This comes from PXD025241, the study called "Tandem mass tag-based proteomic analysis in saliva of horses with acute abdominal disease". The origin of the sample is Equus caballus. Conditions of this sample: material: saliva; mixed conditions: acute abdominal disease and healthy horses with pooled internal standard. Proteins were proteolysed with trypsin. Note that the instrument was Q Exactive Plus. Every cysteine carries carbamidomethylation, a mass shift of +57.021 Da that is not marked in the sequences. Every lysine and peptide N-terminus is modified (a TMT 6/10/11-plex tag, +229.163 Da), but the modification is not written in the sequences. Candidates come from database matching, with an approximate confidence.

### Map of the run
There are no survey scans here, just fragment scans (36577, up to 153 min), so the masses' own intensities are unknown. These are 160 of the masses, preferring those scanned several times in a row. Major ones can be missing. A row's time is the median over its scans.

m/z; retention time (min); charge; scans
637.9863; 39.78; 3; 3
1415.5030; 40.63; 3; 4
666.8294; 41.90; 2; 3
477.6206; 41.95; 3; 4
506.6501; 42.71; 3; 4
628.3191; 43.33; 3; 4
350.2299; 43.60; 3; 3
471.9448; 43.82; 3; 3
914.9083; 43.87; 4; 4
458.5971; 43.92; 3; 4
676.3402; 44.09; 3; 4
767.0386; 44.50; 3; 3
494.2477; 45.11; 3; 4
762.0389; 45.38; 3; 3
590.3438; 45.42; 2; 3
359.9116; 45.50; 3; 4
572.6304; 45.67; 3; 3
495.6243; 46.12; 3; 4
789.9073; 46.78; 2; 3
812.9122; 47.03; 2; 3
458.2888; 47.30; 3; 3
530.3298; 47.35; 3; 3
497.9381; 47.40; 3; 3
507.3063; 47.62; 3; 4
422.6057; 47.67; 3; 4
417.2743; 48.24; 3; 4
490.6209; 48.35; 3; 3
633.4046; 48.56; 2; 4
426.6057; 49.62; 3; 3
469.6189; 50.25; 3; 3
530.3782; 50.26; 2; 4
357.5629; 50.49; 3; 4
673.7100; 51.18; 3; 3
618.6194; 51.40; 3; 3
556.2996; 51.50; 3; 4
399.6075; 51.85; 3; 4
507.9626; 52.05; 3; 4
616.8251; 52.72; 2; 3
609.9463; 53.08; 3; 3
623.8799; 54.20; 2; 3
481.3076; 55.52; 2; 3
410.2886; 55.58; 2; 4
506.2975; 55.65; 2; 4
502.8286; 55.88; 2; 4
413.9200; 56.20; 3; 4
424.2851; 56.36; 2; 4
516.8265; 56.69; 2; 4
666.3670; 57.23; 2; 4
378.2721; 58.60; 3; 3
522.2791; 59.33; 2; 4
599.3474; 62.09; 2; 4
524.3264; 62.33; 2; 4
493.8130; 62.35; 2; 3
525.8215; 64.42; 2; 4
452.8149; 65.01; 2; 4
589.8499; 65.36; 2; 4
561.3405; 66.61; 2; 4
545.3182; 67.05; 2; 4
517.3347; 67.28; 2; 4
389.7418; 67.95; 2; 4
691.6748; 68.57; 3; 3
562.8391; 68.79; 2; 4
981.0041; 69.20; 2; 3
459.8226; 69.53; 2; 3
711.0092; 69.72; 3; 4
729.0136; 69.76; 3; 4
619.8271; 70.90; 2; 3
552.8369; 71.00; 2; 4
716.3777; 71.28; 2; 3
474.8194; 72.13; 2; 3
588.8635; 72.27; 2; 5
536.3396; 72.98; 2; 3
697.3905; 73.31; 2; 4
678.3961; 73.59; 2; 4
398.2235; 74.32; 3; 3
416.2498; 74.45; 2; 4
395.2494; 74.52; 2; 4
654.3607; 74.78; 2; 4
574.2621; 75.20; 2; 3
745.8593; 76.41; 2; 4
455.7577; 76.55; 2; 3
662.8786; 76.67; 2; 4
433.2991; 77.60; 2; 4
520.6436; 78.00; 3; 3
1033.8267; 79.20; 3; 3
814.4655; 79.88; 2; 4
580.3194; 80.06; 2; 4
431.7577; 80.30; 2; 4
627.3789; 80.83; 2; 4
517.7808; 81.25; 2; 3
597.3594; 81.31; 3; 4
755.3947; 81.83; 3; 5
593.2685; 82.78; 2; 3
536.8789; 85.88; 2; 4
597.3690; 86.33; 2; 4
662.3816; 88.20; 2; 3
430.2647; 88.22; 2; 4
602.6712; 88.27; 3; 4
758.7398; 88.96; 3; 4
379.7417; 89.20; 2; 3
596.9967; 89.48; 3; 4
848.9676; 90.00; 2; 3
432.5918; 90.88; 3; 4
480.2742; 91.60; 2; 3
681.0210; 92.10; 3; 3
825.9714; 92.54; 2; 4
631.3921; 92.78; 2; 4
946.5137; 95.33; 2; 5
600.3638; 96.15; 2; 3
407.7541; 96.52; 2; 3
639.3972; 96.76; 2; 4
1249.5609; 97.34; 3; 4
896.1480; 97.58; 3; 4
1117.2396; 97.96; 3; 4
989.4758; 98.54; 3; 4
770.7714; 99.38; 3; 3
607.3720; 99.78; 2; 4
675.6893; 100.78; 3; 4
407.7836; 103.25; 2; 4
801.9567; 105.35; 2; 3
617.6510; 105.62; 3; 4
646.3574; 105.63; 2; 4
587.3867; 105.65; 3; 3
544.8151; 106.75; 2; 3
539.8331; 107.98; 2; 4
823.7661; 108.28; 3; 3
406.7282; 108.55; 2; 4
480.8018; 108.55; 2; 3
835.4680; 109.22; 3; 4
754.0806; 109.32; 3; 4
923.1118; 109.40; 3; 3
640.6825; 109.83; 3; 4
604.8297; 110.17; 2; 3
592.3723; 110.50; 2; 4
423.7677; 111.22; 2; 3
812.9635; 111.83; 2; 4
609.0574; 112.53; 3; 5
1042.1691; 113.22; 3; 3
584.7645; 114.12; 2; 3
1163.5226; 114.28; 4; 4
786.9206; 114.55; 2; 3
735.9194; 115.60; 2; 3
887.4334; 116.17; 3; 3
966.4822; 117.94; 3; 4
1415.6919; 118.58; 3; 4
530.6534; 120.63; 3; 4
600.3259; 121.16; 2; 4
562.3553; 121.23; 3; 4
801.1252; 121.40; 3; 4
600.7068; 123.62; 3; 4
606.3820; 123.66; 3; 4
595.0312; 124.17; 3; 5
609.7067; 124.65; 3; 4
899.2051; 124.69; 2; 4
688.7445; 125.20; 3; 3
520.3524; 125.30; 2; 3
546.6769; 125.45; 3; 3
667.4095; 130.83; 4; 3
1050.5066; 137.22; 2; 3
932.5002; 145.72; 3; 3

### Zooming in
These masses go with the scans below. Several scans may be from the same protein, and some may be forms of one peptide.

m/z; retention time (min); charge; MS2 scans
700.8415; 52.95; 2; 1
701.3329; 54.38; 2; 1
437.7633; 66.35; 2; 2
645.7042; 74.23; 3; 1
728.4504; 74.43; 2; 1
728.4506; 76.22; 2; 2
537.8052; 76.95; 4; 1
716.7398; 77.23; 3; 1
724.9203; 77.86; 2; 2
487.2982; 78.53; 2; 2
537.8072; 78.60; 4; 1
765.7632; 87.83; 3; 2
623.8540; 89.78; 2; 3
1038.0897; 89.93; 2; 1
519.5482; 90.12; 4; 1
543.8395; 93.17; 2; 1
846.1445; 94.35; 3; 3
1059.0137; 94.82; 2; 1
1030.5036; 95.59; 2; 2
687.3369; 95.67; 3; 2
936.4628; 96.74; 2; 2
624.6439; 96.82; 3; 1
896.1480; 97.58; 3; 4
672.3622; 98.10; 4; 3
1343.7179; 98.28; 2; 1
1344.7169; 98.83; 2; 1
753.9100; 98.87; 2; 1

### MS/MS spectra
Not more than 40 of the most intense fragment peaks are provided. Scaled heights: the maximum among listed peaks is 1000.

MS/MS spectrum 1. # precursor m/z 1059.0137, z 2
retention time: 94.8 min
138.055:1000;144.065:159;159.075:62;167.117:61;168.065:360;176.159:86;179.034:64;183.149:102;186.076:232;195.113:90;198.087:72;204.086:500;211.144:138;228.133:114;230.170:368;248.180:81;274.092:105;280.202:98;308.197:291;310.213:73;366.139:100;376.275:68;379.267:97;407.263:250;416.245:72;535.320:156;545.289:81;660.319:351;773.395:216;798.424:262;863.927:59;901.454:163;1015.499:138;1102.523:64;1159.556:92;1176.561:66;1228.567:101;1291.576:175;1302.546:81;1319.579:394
Peak annotations: {"798.424": "y8", "416.245": "b1", "545.289": "b2", "660.319": "b3", "773.395": "b4", "901.454": "b5", "1015.499": "b6", "1102.523": "b7", "1159.556": "b8", "1319.579": "b9", "159.075": "y2-H2O", "1302.546": "b9-NH3", "1291.576": "a9", "308.197": "internal PPL", "310.213": "internal PLV", "407.263": "internal PPLV", "535.320": "internal PPLVQ", "230.170": "tag ion"}
Best candidate: WEDIQNSGCPPLVQSTG
Confidence: 0.99
Protein: Polymeric immunoglobulin receptor (PIGR, A0A9L0T780)

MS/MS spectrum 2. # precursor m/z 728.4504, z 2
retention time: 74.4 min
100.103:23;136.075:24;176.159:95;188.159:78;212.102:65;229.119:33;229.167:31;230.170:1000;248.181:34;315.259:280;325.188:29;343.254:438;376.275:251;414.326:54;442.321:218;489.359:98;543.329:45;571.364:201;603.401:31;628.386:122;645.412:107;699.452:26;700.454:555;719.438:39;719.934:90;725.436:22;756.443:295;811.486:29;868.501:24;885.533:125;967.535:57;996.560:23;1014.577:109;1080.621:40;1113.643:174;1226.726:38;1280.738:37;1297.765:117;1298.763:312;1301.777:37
Peak annotations: {"376.275": "y1", "489.359": "y2", "603.401": "y3", "700.454": "y4", "885.533": "y6", "1014.577": "y7", "1113.643": "y8", "343.254": "b1", "442.321": "b2", "571.364": "b3", "628.386": "b4", "756.443": "b5", "967.535": "b7", "1080.621": "b8", "811.486": "y5-NH3", "868.501": "y6-NH3", "996.560": "y7-H2O", "315.259": "a1", "414.326": "a2", "719.438": "precursor-H2O++", "719.934": "precursor-NH3++", "212.102": "internal PN", "229.119": "internal VE", "325.188": "internal PNL", "230.170": "tag ion"}
Best candidate: IVEGQPNLK
Confidence: 0.99
Protein: Polymeric immunoglobulin receptor (PIGR, A0A9L0T780)

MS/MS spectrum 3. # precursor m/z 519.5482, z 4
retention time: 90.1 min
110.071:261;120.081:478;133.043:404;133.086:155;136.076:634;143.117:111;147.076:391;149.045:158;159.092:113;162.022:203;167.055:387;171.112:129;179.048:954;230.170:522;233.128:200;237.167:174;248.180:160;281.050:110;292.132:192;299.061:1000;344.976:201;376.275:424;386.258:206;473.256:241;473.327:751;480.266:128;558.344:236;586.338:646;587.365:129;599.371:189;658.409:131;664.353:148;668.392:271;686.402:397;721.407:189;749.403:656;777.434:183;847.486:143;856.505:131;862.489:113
Peak annotations: {"376.275": "y1", "473.327": "y2", "237.167": "y2++", "587.365": "y3", "847.486": "y5", "386.258": "b2", "599.371": "b5", "686.402": "b6", "856.505": "b8", "668.392": "b6-H2O", "658.409": "a6", "133.043": "imm C(cam)", "136.076": "imm Y", "230.170": "tag ion"}
Best candidate: GVVGGSVAVLCPYNPK
Confidence: 0.99
Protein: Polymeric immunoglobulin receptor (PIGR, A0A9L0T780)

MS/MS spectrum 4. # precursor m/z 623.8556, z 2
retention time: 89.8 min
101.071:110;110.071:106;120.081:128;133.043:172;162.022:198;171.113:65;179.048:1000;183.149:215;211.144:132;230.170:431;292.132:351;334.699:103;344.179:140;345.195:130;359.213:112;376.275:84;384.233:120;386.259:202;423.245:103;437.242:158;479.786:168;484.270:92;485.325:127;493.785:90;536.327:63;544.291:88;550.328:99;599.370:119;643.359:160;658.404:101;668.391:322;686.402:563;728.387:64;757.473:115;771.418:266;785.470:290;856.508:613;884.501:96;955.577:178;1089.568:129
Against scan 3, this peptide measures about 828.47 Da lighter. Recurring here: scan 3's b2, b5, b6 and b8.
Peak annotations: {"179.048": "y1", "292.132": "y2", "386.259": "b2", "485.325": "b3", "599.370": "b5", "686.402": "b6", "785.470": "b7", "856.508": "b8", "955.577": "b9", "668.391": "b6-H2O", "658.404": "a6", "757.473": "a7", "171.113": "internal VA", "133.043": "imm C(cam)", "230.170": "tag ion"}
Best candidate: GVVGGSVAVLC
Confidence: 0.99
Protein: Polymeric immunoglobulin receptor (PIGR, A0A9L0T780)

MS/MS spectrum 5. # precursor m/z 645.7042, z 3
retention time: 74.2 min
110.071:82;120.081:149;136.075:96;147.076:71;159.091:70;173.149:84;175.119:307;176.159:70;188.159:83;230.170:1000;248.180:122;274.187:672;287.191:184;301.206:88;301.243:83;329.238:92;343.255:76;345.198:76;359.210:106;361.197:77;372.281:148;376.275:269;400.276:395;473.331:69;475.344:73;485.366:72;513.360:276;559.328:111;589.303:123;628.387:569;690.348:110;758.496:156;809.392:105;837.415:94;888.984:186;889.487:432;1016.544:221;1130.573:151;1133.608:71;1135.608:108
Peak annotations: {"376.275": "y1", "475.344": "y2", "758.496": "y5", "359.210": "b1", "589.303": "b3", "690.348": "b4", "837.415": "b5", "120.081": "imm F", "230.170": "tag ion"}
Best candidate: EETTFPSRPSVVK
Confidence: 0.90
Protein: Polymeric immunoglobulin receptor (PIGR, A0A9L0T780)

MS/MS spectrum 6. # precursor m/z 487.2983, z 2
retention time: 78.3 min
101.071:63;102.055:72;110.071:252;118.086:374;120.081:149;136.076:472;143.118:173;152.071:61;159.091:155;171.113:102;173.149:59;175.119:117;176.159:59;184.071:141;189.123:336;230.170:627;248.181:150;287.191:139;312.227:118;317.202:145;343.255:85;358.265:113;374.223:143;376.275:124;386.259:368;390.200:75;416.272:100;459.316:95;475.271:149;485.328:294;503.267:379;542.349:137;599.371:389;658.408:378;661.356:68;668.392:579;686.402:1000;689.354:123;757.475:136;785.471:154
Compared with scan 4, the neutral mass is about 273.11 Da lighter. Recurring here: scan 4's b2, b3, b5, b6 and b7.
Peak annotations: {"118.086": "y1", "189.123": "y2", "287.191": "b1", "386.259": "b2", "485.328": "b3", "542.349": "b4", "599.371": "b5", "686.402": "b6", "785.471": "b7", "171.113": "y2-H2O", "668.392": "b6-H2O", "358.265": "a2", "658.408": "a6", "757.475": "a7", "230.170": "tag ion"}
Best candidate: GVVGGSVAV
Confidence: 0.99
Protein: Polymeric immunoglobulin receptor (PIGR, A0A9L0T780)

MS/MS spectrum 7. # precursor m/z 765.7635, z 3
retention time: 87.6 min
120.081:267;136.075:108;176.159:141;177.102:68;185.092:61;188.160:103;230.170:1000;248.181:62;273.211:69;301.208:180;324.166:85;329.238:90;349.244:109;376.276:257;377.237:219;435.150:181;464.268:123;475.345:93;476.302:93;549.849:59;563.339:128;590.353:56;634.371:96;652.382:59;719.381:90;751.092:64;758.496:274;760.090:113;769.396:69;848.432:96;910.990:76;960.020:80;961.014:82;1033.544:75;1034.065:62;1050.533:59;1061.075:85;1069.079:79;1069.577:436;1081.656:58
Compared with scan 5, this peptide measures about 360.18 Da heavier. The peaks in common include scan 5's y1, y2 and y5. Moved by the same mass: that scan's b1 to 719.381 (b4 here), b4 to 1050.533 (b7 here).
Peak annotations: {"376.276": "y1", "475.345": "y2", "758.496": "y5", "549.849": "y8++", "960.020": "y15++", "377.237": "b1", "476.302": "b2", "590.353": "b3", "719.381": "b4", "848.432": "b5", "1050.533": "b7", "769.396": "b11++", "910.990": "b14++", "1081.656": "y8-NH3", "349.244": "a1", "760.090": "precursor-NH3+++", "120.081": "imm F", "230.170": "tag ion"}
Best candidate: FVNEETTFPSRPSVVK
Confidence: 0.99
Protein: Polymeric immunoglobulin receptor (PIGR, A0A9L0T780)

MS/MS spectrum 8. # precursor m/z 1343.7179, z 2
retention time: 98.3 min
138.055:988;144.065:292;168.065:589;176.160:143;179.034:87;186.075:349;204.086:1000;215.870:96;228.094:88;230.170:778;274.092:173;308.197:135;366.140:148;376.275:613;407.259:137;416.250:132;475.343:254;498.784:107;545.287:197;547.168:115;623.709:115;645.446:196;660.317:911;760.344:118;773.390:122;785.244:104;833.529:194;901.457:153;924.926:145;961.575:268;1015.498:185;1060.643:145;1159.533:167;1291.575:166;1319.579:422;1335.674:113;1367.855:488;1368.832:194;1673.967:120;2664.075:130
Relative to scan 1, the neutral mass is about 569.41 Da heavier. The peaks in common include that scan's b1, b2, b3, b4, b5, b6, b8 and b9. Shifted by that mass: that scan's y8 to 1367.855 (y11 here).
Peak annotations: {"376.275": "y1", "475.343": "y2", "645.446": "y4", "833.529": "y6", "961.575": "y7", "1060.643": "y8", "1367.855": "y11", "416.250": "b1", "545.287": "b2", "660.317": "b3", "773.390": "b4", "901.457": "b5", "1015.498": "b6", "1159.533": "b8", "1319.579": "b9", "308.197": "internal PPL", "230.170": "tag ion"}
Best candidate: WEDIQNSGCPPLVQSTGLVK
Confidence: 0.99
Protein: Polymeric immunoglobulin receptor (PIGR, A0A9L0T780)

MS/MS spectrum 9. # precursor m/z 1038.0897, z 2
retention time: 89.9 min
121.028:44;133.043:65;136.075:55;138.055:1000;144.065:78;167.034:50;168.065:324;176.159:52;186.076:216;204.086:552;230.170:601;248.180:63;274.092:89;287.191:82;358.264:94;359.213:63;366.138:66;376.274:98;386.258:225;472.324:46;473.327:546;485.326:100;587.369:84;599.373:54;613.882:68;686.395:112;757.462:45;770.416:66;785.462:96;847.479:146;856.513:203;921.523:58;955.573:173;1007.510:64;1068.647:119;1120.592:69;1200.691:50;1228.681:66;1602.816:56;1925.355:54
The same neutral mass as scan 3, at another charge and at about the same time. Shared peaks include that scan's b2, b5, b6, b8, y1, y2, y3 and y5.
Peak annotations: {"376.274": "y1", "473.327": "y2", "587.369": "y3", "847.479": "y5", "1007.510": "y6", "1120.592": "y7", "287.191": "b1", "386.258": "b2", "485.326": "b3", "599.373": "b5", "686.395": "b6", "785.462": "b7", "856.513": "b8", "955.573": "b9", "1068.647": "b10", "1228.681": "b11", "1602.816": "b14", "358.264": "a2", "1200.691": "a11", "133.043": "imm C(cam)", "136.075": "imm Y", "230.170": "tag ion"}
Best candidate: GVVGGSVAVLCPYNPK
Confidence: 0.99
Protein: Polymeric immunoglobulin receptor (PIGR, A0A9L0T780)

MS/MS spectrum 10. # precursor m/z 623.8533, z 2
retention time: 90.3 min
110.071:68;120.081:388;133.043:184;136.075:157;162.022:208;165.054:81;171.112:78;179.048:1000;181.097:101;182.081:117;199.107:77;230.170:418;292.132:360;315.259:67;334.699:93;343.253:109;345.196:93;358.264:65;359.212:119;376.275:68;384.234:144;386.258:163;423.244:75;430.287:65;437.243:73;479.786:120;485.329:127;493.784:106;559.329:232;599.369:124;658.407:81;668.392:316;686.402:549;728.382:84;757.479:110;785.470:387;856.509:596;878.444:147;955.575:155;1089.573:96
Same precursor as scan 4. The peaks in common include that scan's b3, b5, b6, b7, b8, b9, y1 and y2.
Peak annotations: {"179.048": "y1", "292.132": "y2", "386.258": "b2", "485.329": "b3", "599.369": "b5", "686.402": "b6", "785.470": "b7", "856.509": "b8", "955.575": "b9", "668.392": "b6-H2O", "358.264": "a2", "658.407": "a6", "757.479": "a7", "171.112": "internal VA", "133.043": "imm C(cam)", "230.170": "tag ion"}
Best candidate: GVVGGSVAVLC
Confidence: 0.99
Protein: Polymeric immunoglobulin receptor (PIGR, A0A9L0T780)

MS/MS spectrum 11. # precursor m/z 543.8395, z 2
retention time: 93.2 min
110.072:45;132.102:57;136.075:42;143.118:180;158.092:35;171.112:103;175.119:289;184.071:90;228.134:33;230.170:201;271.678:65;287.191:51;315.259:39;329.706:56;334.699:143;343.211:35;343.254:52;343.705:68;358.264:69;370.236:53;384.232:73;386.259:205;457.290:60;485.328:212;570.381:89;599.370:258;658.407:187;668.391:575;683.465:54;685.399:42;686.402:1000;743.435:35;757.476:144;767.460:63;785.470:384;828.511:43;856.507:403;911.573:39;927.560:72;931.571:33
Relative to scan 6, this peptide measures about 113.08 Da heavier. Recurring here: that scan's b1, b2, b3, b5, b6 and b7.
Peak annotations: {"132.102": "y1", "287.191": "b1", "386.259": "b2", "485.328": "b3", "599.370": "b5", "686.402": "b6", "785.470": "b7", "856.507": "b8", "668.391": "b6-H2O", "767.460": "b7-H2O", "358.264": "a2", "658.407": "a6", "757.476": "a7", "828.511": "a8", "143.118": "internal VA-CO", "171.112": "internal VA", "230.170": "tag ion"}
Best candidate: GVVGGSVAVL
Confidence: 0.99
Protein: Polymeric immunoglobulin receptor (PIGR, A0A9L0T780)

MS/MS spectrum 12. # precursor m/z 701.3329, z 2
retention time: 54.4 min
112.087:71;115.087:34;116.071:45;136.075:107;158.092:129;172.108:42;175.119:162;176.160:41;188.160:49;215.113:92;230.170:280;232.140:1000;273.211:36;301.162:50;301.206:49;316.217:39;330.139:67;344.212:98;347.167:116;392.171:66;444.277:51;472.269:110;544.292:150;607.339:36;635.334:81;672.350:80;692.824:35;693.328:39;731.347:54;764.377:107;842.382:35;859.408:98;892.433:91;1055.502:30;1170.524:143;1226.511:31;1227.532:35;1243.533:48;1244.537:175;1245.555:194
Peak annotations: {"175.119": "y1", "232.140": "y2", "347.167": "y3", "344.212": "b1", "472.269": "b2", "635.334": "b3", "764.377": "b4", "892.433": "b5", "1055.502": "b6", "1170.524": "b7", "158.092": "y1-NH3", "215.113": "y2-NH3", "330.139": "y3-NH3", "316.217": "a1", "444.277": "a2", "607.339": "a3", "692.824": "precursor-NH3++", "112.087": "imm R-NH3", "136.075": "imm Y", "230.170": "tag ion", "693.328": "precursor-NH3++ isotope"}
Best candidate: NQYEQYN(deam)GR
Confidence: 0.99
Protein: Polymeric immunoglobulin receptor (PIGR, A0A9L0T780)

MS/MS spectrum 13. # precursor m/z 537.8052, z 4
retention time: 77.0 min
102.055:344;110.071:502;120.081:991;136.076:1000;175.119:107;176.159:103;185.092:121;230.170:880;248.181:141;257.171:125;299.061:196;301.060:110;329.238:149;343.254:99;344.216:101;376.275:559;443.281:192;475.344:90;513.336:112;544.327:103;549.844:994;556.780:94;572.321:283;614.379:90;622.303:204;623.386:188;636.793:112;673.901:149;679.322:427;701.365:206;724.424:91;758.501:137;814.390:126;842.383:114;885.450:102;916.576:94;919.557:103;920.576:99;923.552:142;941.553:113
Relative to scan 7, the neutral mass is about 147.08 Da lighter. The peaks in common include that scan's y1, y2, y5 and y8++. Shifted by that mass: that scan's b3 to 443.281 (b2 here), b5 to 701.365 (b4 here).
Peak annotations: {"376.275": "y1", "475.344": "y2", "758.501": "y5", "549.844": "y8++", "673.901": "y10++", "724.424": "y11++", "329.238": "b1", "443.281": "b2", "572.321": "b3", "701.365": "b4", "614.379": "y9-H2O++", "885.450": "b6-H2O", "544.327": "a3", "185.092": "internal PS", "102.055": "imm E", "120.081": "imm F", "230.170": "tag ion"}
Best candidate: VNEETTFPSRPSVVK
Confidence: 0.99
Protein: Polymeric immunoglobulin receptor (PIGR, A0A9L0T780)

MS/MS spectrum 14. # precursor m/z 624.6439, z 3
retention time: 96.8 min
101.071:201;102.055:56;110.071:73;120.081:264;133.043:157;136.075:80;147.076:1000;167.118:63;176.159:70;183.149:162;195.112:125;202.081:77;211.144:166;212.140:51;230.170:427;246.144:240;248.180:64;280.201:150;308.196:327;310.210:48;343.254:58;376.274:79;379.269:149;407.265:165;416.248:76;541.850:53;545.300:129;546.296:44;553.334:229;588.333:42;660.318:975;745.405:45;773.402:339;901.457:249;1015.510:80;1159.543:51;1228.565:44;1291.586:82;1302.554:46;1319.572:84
Compared with scan 1, the neutral mass is about 245.10 Da lighter. Shared peaks include that scan's b1, b3, b4, b5, b6, b8 and b9. Moved by the same mass: that scan's y8 to 553.334 (y5 here).
Peak annotations: {"147.076": "y1", "246.144": "y2", "553.334": "y5", "416.248": "b1", "660.318": "b3", "773.402": "b4", "901.457": "b5", "1015.510": "b6", "1159.543": "b8", "1319.572": "b9", "1302.554": "b9-NH3", "745.405": "a4", "1291.586": "a9", "167.118": "internal PP-CO", "183.149": "internal PL-CO", "195.112": "internal PP", "202.081": "internal NS", "211.144": "internal PL", "308.196": "internal PPL", "310.210": "internal PLV", "407.265": "internal PPLV", "101.071": "imm Q", "102.055": "imm E", "133.043": "imm C(cam)", "230.170": "tag ion"}
Best candidate: WEDIQNSGCPPLVQ
Confidence: 0.99
Protein: Polymeric immunoglobulin receptor (PIGR, A0A9L0T780)

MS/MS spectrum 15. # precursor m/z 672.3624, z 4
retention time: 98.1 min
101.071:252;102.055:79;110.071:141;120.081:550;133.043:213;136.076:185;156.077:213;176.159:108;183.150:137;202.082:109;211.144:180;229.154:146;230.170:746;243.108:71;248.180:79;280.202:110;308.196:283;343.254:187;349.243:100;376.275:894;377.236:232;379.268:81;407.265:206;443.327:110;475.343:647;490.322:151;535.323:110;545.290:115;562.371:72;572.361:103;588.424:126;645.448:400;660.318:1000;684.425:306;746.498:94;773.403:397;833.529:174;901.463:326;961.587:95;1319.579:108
Same neutral mass as scan 8, at another charge and at about the same time. The peaks in common include that scan's b4, b5, b9, y1, y2, y4, y6 and y7.
Peak annotations: {"376.275": "y1", "475.343": "y2", "588.424": "y3", "645.448": "y4", "746.498": "y5", "833.529": "y6", "961.587": "y7", "684.425": "y11++", "545.290": "b2", "660.318": "b3", "773.403": "b4", "901.463": "b5", "1319.579": "b9", "183.150": "internal PL-CO", "202.082": "internal NS", "211.144": "internal PL", "243.108": "internal QN", "308.196": "internal PPL", "407.265": "internal PPLV", "535.323": "internal PPLVQ", "101.071": "imm Q", "102.055": "imm E", "133.043": "imm C(cam)", "230.170": "tag ion"}
Best candidate: WEDIQNSGCPPLVQSTGLVK
Confidence: 0.99
Protein: Polymeric immunoglobulin receptor (PIGR, A0A9L0T780)

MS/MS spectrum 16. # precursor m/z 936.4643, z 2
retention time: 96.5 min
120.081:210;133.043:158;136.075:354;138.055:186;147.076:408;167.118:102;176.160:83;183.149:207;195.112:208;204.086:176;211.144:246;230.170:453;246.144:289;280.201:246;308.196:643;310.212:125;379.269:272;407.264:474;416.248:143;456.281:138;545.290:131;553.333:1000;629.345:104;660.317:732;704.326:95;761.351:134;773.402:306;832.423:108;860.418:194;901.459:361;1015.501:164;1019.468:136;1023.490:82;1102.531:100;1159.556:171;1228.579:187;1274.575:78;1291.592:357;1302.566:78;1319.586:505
Same neutral mass as scan 14, at another charge and at about the same time. Shared peaks include that scan's b4, b5, b6, b8, b9, y1, y2 and y5.
Peak annotations: {"147.076": "y1", "246.144": "y2", "456.281": "y4", "553.333": "y5", "416.248": "b1", "545.290": "b2", "660.317": "b3", "773.402": "b4", "901.459": "b5", "1015.501": "b6", "1102.531": "b7", "1159.556": "b8", "1319.586": "b9", "1302.566": "b9-NH3", "1291.592": "a9", "167.118": "internal PP-CO", "183.149": "internal PL-CO", "195.112": "internal PP", "211.144": "internal PL", "308.196": "internal PPL", "310.212": "internal PLV", "407.264": "internal PPLV", "133.043": "imm C(cam)", "230.170": "tag ion"}
Best candidate: WEDIQNSGCPPLVQ
Confidence: 0.99
Protein: Polymeric immunoglobulin receptor (PIGR, A0A9L0T780)

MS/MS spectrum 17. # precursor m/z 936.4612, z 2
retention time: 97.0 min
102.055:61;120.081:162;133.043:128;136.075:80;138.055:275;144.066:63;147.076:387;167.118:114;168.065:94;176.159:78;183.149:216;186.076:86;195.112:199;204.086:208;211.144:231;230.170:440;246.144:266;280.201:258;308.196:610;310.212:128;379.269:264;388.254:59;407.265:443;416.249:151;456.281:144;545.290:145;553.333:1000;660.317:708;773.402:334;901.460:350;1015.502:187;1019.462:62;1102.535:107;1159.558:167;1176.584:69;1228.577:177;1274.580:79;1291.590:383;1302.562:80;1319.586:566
The same neutral mass as scan 14, at another charge and at about the same time. Recurring here: scan 14's b4, b5, b6, b8, b9, y1, y2 and y5.
Peak annotations: {"147.076": "y1", "246.144": "y2", "456.281": "y4", "553.333": "y5", "416.249": "b1", "545.290": "b2", "660.317": "b3", "773.402": "b4", "901.460": "b5", "1015.502": "b6", "1102.535": "b7", "1159.558": "b8", "1319.586": "b9", "1302.562": "b9-NH3", "388.254": "a1", "1291.590": "a9", "167.118": "internal PP-CO", "183.149": "internal PL-CO", "195.112": "internal PP", "211.144": "internal PL", "308.196": "internal PPL", "310.212": "internal PLV", "407.265": "internal PPLV", "102.055": "imm E", "133.043": "imm C(cam)", "230.170": "tag ion"}
Best candidate: WEDIQNSGCPPLVQ
Confidence: 0.99
Protein: Polymeric immunoglobulin receptor (PIGR, A0A9L0T780)

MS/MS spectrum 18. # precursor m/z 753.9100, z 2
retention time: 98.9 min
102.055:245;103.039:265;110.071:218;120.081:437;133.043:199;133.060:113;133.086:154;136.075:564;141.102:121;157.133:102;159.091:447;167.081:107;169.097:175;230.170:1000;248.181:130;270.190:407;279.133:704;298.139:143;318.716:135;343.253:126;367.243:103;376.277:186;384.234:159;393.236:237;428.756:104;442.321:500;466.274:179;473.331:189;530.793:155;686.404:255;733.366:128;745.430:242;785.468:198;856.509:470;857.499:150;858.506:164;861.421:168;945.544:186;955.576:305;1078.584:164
Against scan 4, the neutral mass is about 260.11 Da heavier. Shared peaks include scan 4's b6, b7, b8 and b9.
Peak annotations: {"279.133": "y2", "686.404": "b6", "785.468": "b7", "856.509": "b8", "955.576": "b9", "133.043": "imm C(cam)", "136.075": "imm Y", "230.170": "tag ion"}
Best candidate: GVVGGSVAVLCPY
Confidence: 0.65
Lower-ranked matches: other (confidence 0.35)
Protein: Polymeric immunoglobulin receptor (PIGR, A0A9L0T780), if the peptide is right

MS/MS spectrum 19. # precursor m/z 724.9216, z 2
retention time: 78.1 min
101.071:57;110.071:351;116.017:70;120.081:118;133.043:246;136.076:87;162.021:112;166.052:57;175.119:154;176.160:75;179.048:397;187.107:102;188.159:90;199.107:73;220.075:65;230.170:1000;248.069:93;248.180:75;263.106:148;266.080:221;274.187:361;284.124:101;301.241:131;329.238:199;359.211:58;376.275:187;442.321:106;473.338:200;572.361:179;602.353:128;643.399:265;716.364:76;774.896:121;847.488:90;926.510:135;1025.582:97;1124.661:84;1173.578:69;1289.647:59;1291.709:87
Peak annotations: {"376.275": "y1", "847.488": "y5", "329.238": "b1", "442.321": "b2", "602.353": "b3", "301.241": "a1", "133.043": "imm C(cam)", "136.076": "imm Y", "230.170": "tag ion"}
Best candidate: VLCPYNPK
Confidence: 0.50
Lower-ranked matches: other (confidence 0.50)
Protein: Polymeric immunoglobulin receptor (PIGR, A0A9L0T780), if the peptide is right

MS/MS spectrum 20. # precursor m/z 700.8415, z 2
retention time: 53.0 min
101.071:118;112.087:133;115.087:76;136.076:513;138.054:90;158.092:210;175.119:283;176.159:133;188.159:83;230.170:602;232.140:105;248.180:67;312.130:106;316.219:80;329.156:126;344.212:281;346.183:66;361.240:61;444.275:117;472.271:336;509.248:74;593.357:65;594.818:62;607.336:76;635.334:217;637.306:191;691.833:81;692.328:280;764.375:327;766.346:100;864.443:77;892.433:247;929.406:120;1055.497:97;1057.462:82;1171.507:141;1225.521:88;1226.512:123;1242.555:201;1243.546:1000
Relative to scan 12, this peptide measures about 0.98 Da lighter. Shared peaks include that scan's b1, b2, b3, b4, b5, b6, y1 and y2. Shifted by that mass: scan 12's y3 to 346.183.
Peak annotations: {"175.119": "y1", "232.140": "y2", "346.183": "y3", "509.248": "y4", "637.306": "y5", "766.346": "y6", "929.406": "y7", "1057.462": "y8", "344.212": "b1", "472.271": "b2", "635.334": "b3", "764.375": "b4", "892.433": "b5", "1055.497": "b6", "158.092": "y1-NH3", "329.156": "y3-NH3", "316.219": "a1", "444.275": "a2", "607.336": "a3", "864.443": "a5", "691.833": "precursor-H2O++", "692.328": "precursor-NH3++", "101.071": "imm Q", "112.087": "imm R-NH3", "136.076": "imm Y", "230.170": "tag ion"}
Best candidate: NQYEQYNGR
Confidence: 0.99
Protein: Polymeric immunoglobulin receptor (PIGR, A0A9L0T780)

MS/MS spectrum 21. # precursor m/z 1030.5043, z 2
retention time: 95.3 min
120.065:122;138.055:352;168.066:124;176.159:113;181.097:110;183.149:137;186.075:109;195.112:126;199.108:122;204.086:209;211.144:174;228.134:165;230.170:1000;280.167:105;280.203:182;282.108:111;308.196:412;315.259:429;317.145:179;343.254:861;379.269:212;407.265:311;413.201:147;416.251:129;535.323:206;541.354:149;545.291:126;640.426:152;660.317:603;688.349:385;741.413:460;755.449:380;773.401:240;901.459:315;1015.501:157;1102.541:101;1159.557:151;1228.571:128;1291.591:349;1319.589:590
Relative to scan 1, the neutral mass is about 57.02 Da lighter. The peaks in common include scan 1's b2, b3, b4, b5, b6, b7, b8 and b9. Shifted by that mass: that scan's y8 to 741.413 (y7 here).
Peak annotations: {"120.065": "y1", "741.413": "y7", "416.251": "b1", "545.291": "b2", "660.317": "b3", "773.401": "b4", "901.459": "b5", "1015.501": "b6", "1102.541": "b7", "1159.557": "b8", "1319.589": "b9", "317.145": "y3-H2O", "1291.591": "a9", "308.196": "internal PPL", "407.265": "internal PPLV", "535.323": "internal PPLVQ", "230.170": "tag ion"}
Best candidate: WEDIQNSGCPPLVQST
Confidence: 0.99
Protein: Polymeric immunoglobulin receptor (PIGR, A0A9L0T780)

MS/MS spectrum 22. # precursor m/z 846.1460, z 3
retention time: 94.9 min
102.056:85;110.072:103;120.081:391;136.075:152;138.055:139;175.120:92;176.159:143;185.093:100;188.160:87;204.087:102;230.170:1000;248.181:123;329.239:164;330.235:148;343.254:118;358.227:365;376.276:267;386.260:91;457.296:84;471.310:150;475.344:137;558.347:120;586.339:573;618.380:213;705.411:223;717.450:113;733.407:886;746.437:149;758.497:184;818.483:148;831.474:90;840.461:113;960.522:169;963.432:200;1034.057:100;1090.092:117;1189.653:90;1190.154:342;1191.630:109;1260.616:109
Relative to scan 7, this peptide measures about 241.15 Da heavier. The peaks in common include scan 7's y1, y2 and y5. Shifted by that mass: that scan's b1 to 618.380 (b3 here), b2 to 717.450 (b4 here), b4 to 960.522 (b6 here).
Peak annotations: {"376.276": "y1", "475.344": "y2", "758.497": "y5", "1090.092": "y17++", "358.227": "b1", "471.310": "b2", "618.380": "b3", "717.450": "b4", "960.522": "b6", "330.235": "a1", "840.461": "precursor-NH3+++", "102.056": "imm E", "120.081": "imm F", "230.170": "tag ion"}
Best candidate: QLFVNEETTFPSRPSVVK
Confidence: 0.90
Protein: Polymeric immunoglobulin receptor (PIGR, A0A9L0T780)

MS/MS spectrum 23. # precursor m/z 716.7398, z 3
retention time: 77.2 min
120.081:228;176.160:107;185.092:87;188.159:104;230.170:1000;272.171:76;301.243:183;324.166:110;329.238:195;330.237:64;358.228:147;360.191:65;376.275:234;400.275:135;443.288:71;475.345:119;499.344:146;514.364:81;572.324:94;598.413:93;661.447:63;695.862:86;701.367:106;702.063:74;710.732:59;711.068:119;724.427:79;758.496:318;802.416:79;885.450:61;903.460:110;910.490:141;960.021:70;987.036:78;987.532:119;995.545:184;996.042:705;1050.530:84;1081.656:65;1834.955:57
The same neutral mass as scan 13, in a different charge state and at about the same time. Recurring here: scan 13's b1, b3, b4, y1, y2, y5 and y11++.
Peak annotations: {"376.275": "y1", "475.345": "y2", "661.447": "y4", "758.496": "y5", "724.427": "y11++", "910.490": "y14++", "329.238": "b1", "572.324": "b3", "701.367": "b4", "802.416": "b5", "903.460": "b6", "1050.530": "b7", "695.862": "b10++", "1081.656": "y8-NH3", "885.450": "b6-H2O", "301.243": "a1", "710.732": "precursor-H2O+++", "711.068": "precursor-NH3+++", "185.092": "internal PS", "120.081": "imm F", "230.170": "tag ion"}
Best candidate: VNEETTFPSRPSVVK
Confidence: 0.99
Protein: Polymeric immunoglobulin receptor (PIGR, A0A9L0T780)

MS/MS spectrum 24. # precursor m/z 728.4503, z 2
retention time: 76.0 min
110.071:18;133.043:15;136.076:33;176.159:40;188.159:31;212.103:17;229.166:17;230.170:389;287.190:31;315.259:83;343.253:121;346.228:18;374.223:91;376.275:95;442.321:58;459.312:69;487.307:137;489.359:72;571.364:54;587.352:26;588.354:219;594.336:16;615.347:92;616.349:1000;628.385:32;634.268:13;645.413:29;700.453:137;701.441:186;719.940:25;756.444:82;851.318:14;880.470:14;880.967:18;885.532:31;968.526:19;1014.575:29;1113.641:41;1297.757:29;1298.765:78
Same precursor as scan 2, but 2 min later. Recurring here: that scan's b4, b5, y1, y2, y4, y6, y7 and y8.
Peak annotations: {"376.275": "y1", "489.359": "y2", "700.453": "y4", "885.532": "y6", "1014.575": "y7", "1113.641": "y8", "343.253": "b1", "442.321": "b2", "571.364": "b3", "628.385": "b4", "756.444": "b5", "315.259": "a1", "719.940": "precursor-NH3++", "230.170": "tag ion"}
Best candidate: IVEGQPNLK
Confidence: 0.99
Protein: Polymeric immunoglobulin receptor (PIGR, A0A9L0T780)

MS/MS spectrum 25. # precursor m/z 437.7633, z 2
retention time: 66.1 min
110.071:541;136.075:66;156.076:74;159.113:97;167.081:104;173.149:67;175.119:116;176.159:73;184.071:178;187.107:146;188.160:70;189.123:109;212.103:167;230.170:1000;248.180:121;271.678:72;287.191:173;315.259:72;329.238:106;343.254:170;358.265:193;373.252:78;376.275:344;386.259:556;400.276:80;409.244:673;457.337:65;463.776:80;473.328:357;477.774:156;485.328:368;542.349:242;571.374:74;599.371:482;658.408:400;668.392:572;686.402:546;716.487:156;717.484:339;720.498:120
Compared with scan 6, this peptide measures about 99.07 Da lighter. Shared peaks include scan 6's b1, b2, b3, b4, b5 and b6.
Peak annotations: {"189.123": "y2", "287.191": "b1", "386.259": "b2", "485.328": "b3", "542.349": "b4", "599.371": "b5", "686.402": "b6", "668.392": "b6-H2O", "358.265": "a2", "457.337": "a3", "571.374": "a5", "658.408": "a6", "230.170": "tag ion"}
Best candidate: GVVGGSVA
Confidence: 0.99
Protein: Polymeric immunoglobulin receptor (PIGR, A0A9L0T780)

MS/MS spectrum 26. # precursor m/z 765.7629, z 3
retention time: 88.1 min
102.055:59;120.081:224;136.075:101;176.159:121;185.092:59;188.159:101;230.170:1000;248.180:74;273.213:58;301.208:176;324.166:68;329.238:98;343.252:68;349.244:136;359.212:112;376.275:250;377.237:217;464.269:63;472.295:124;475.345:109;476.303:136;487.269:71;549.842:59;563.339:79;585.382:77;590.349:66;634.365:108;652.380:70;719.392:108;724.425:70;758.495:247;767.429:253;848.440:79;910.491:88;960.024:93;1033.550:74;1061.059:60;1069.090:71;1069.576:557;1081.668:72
The same precursor as scan 7. Recurring here: that scan's b3, b4, b5, y1, y2, y5, y8++ and y15++.
Peak annotations: {"376.275": "y1", "475.345": "y2", "758.495": "y5", "549.842": "y8++", "724.425": "y11++", "910.491": "y14++", "960.024": "y15++", "377.237": "b1", "476.303": "b2", "590.349": "b3", "719.392": "b4", "848.440": "b5", "349.244": "a1", "102.055": "imm E", "120.081": "imm F", "230.170": "tag ion"}
Best candidate: FVNEETTFPSRPSVVK
Confidence: 0.99
Protein: Polymeric immunoglobulin receptor (PIGR, A0A9L0T780)

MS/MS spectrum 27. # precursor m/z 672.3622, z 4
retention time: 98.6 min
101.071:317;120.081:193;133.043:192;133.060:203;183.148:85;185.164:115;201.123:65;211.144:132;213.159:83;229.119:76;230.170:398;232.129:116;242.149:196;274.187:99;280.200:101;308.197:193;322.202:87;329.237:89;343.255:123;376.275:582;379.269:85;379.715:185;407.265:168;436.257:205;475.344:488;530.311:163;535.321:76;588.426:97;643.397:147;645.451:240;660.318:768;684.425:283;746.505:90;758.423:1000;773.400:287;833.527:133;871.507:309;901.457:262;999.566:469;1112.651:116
The same precursor as scan 15. Recurring here: that scan's b4, b5, y1, y2, y3, y4, y6 and y11++.
Peak annotations: {"376.275": "y1", "475.344": "y2", "588.426": "y3", "645.451": "y4", "833.527": "y6", "684.425": "y11++", "660.318": "b3", "773.400": "b4", "901.457": "b5", "308.197": "internal PPL", "407.265": "internal PPLV", "535.321": "internal PPLVQ", "101.071": "imm Q", "133.043": "imm C(cam)", "230.170": "tag ion"}
Best candidate: WEDIQNSGCPPLVQSTGLVK
Confidence: 0.99
Protein: Polymeric immunoglobulin receptor (PIGR, A0A9L0T780)

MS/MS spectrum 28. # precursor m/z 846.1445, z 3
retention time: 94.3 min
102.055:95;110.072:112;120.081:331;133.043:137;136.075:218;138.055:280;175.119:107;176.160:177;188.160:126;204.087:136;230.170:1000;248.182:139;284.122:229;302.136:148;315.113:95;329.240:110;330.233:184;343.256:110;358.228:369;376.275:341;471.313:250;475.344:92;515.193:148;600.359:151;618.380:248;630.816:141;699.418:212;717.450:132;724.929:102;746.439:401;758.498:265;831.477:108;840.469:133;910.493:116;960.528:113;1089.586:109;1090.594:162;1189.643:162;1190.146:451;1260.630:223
The same precursor as scan 22. Recurring here: scan 22's b1, b2, b3, b4, b6, y1, y2 and y5.
Peak annotations: {"376.275": "y1", "475.344": "y2", "758.498": "y5", "910.493": "y14++", "358.228": "b1", "471.313": "b2", "618.380": "b3", "717.450": "b4", "960.528": "b6", "1089.586": "b7", "330.233": "a1", "840.469": "precursor-NH3+++", "102.055": "imm E", "120.081": "imm F", "230.170": "tag ion"}
Best candidate: QLFVNEETTFPSRPSVVK
Confidence: 0.99
Protein: Polymeric immunoglobulin receptor (PIGR, A0A9L0T780)

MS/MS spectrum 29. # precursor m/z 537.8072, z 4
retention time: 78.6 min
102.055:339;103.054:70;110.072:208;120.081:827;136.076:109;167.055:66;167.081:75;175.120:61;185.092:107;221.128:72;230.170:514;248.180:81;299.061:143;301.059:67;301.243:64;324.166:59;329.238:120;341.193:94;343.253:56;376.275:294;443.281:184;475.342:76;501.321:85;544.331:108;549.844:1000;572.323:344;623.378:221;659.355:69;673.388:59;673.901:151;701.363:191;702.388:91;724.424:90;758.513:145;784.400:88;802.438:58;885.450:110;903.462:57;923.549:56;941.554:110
Same neutral mass as scan 23, at another charge. Shared peaks include that scan's b1, b3, b4, b6, y1, y2 and y11++.
Peak annotations: {"376.275": "y1", "475.342": "y2", "501.321": "y7++", "549.844": "y8++", "623.378": "y9++", "673.901": "y10++", "724.424": "y11++", "329.238": "b1", "443.281": "b2", "572.323": "b3", "701.363": "b4", "903.462": "b6", "784.400": "b5-H2O", "885.450": "b6-H2O", "301.243": "a1", "544.331": "a3", "167.081": "internal PS-H2O", "185.092": "internal PS", "341.193": "internal PSR", "102.055": "imm E", "120.081": "imm F", "230.170": "tag ion"}
Best candidate: VNEETTFPSRPSVVK
Confidence: 0.99
Protein: Polymeric immunoglobulin receptor (PIGR, A0A9L0T780)

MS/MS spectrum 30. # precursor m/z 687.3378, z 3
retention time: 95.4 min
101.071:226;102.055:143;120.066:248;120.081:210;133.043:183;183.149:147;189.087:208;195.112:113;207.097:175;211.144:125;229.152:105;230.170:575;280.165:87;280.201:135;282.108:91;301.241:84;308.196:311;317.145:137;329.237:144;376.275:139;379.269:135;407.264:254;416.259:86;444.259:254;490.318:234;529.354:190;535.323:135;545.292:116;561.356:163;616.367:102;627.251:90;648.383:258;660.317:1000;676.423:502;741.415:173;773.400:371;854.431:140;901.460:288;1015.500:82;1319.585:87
The same neutral mass as scan 21, at another charge and at about the same time. Shared peaks include that scan's b2, b3, b4, b5, b6, b9, y1 and y7.
Peak annotations: {"120.066": "y1", "207.097": "y2", "741.415": "y7", "545.292": "b2", "660.317": "b3", "773.400": "b4", "901.460": "b5", "1015.500": "b6", "1319.585": "b9", "102.055": "y1-H2O", "189.087": "y2-H2O", "317.145": "y3-H2O", "308.196": "internal PPL", "407.264": "internal PPLV", "535.323": "internal PPLVQ", "101.071": "imm Q", "133.043": "imm C(cam)", "230.170": "tag ion"}
Best candidate: WEDIQNSGCPPLVQST
Confidence: 0.99
Protein: Polymeric immunoglobulin receptor (PIGR, A0A9L0T780)

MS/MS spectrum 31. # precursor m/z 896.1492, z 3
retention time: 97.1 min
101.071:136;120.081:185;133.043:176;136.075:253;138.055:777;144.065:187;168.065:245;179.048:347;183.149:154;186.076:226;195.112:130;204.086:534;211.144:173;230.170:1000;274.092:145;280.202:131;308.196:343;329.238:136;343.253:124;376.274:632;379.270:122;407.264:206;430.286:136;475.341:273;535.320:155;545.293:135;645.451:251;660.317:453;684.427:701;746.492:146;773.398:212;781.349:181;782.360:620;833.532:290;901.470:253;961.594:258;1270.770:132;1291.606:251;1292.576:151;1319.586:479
Same neutral mass as scan 8, in a different charge state. Recurring here: scan 8's b4, b5, b9, y1, y2, y4, y6 and y7.
Peak annotations: {"376.274": "y1", "475.341": "y2", "645.451": "y4", "746.492": "y5", "833.532": "y6", "961.594": "y7", "1270.770": "y10", "684.427": "y11++", "545.293": "b2", "660.317": "b3", "773.398": "b4", "901.470": "b5", "1319.586": "b9", "308.196": "internal PPL", "407.264": "internal PPLV", "535.320": "internal PPLVQ", "101.071": "imm Q", "133.043": "imm C(cam)", "230.170": "tag ion"}
Best candidate: WEDIQNSGCPPLVQSTGLVK
Confidence: 0.99
Protein: Polymeric immunoglobulin receptor (PIGR, A0A9L0T780)

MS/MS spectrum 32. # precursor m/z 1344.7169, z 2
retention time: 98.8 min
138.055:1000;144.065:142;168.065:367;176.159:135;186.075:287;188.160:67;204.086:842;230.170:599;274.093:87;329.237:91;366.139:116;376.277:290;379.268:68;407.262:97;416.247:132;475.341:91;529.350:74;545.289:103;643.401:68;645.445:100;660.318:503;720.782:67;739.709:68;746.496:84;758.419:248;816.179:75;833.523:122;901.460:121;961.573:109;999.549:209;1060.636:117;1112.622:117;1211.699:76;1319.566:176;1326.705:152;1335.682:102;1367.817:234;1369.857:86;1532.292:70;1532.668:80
Peak annotations: {"376.277": "y1", "475.341": "y2", "645.445": "y4", "746.496": "y5", "833.523": "y6", "961.573": "y7", "1060.636": "y8", "1367.817": "y11", "416.247": "b1", "545.289": "b2", "660.318": "b3", "901.460": "b5", "1319.566": "b9", "407.262": "internal PPLV", "230.170": "tag ion"}
Best candidate: WEDIQNSGCPPLVQSTGLVK at M+2
Confidence: 0.98
Protein: Polymeric immunoglobulin receptor (PIGR, A0A9L0T780)

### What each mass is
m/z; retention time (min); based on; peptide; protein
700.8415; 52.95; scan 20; NQYEQYNGR; PIGR
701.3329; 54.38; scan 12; NQYEQYN(deam)GR; PIGR
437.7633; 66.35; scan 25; GVVGGSVA; PIGR
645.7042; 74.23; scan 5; EETTFPSRPSVVK; PIGR
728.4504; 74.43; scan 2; IVEGQPNLK; PIGR
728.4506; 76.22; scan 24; IVEGQPNLK; PIGR
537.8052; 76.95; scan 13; VNEETTFPSRPSVVK; PIGR
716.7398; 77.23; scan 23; VNEETTFPSRPSVVK; PIGR
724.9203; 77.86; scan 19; VLCPYNPK (only a guess); PIGR, if the peptide is right
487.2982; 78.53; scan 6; GVVGGSVAV; PIGR
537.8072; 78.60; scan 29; VNEETTFPSRPSVVK; PIGR
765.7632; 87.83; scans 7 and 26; FVNEETTFPSRPSVVK; PIGR
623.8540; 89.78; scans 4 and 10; GVVGGSVAVLC; PIGR
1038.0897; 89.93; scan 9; GVVGGSVAVLCPYNPK; PIGR
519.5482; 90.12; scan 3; GVVGGSVAVLCPYNPK; PIGR
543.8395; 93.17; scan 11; GVVGGSVAVL; PIGR
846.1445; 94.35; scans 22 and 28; QLFVNEETTFPSRPSVVK; PIGR
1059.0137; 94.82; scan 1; WEDIQNSGCPPLVQSTG; PIGR
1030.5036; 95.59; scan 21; WEDIQNSGCPPLVQST; PIGR
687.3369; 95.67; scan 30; WEDIQNSGCPPLVQST; PIGR
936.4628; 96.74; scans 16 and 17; WEDIQNSGCPPLVQ; PIGR
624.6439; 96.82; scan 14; WEDIQNSGCPPLVQ; PIGR
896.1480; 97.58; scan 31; WEDIQNSGCPPLVQSTGLVK; PIGR
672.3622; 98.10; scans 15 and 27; WEDIQNSGCPPLVQSTGLVK; PIGR
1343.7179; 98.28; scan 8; WEDIQNSGCPPLVQSTGLVK; PIGR
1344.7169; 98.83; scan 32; WEDIQNSGCPPLVQSTGLVK at M+2; PIGR
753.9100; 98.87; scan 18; GVVGGSVAVLCPY (uncertain); PIGR, if the peptide is right

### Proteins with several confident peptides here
- Scans 1, 2, 3, 4, 5, 6, 7, 8, 9, 10, 11, 12, 13, 14, 15, 16, 17, 20, 21, 22, 23, 24, 25, 26, 27, 28, 29, 30, 31 and 32: 15 peptides of Polymeric immunoglobulin receptor (PIGR, A0A9L0T780). These scans cover residues 442-475, 486-514 and 559-567 of its 862 residues. Scans 18 and 19 may belong here too.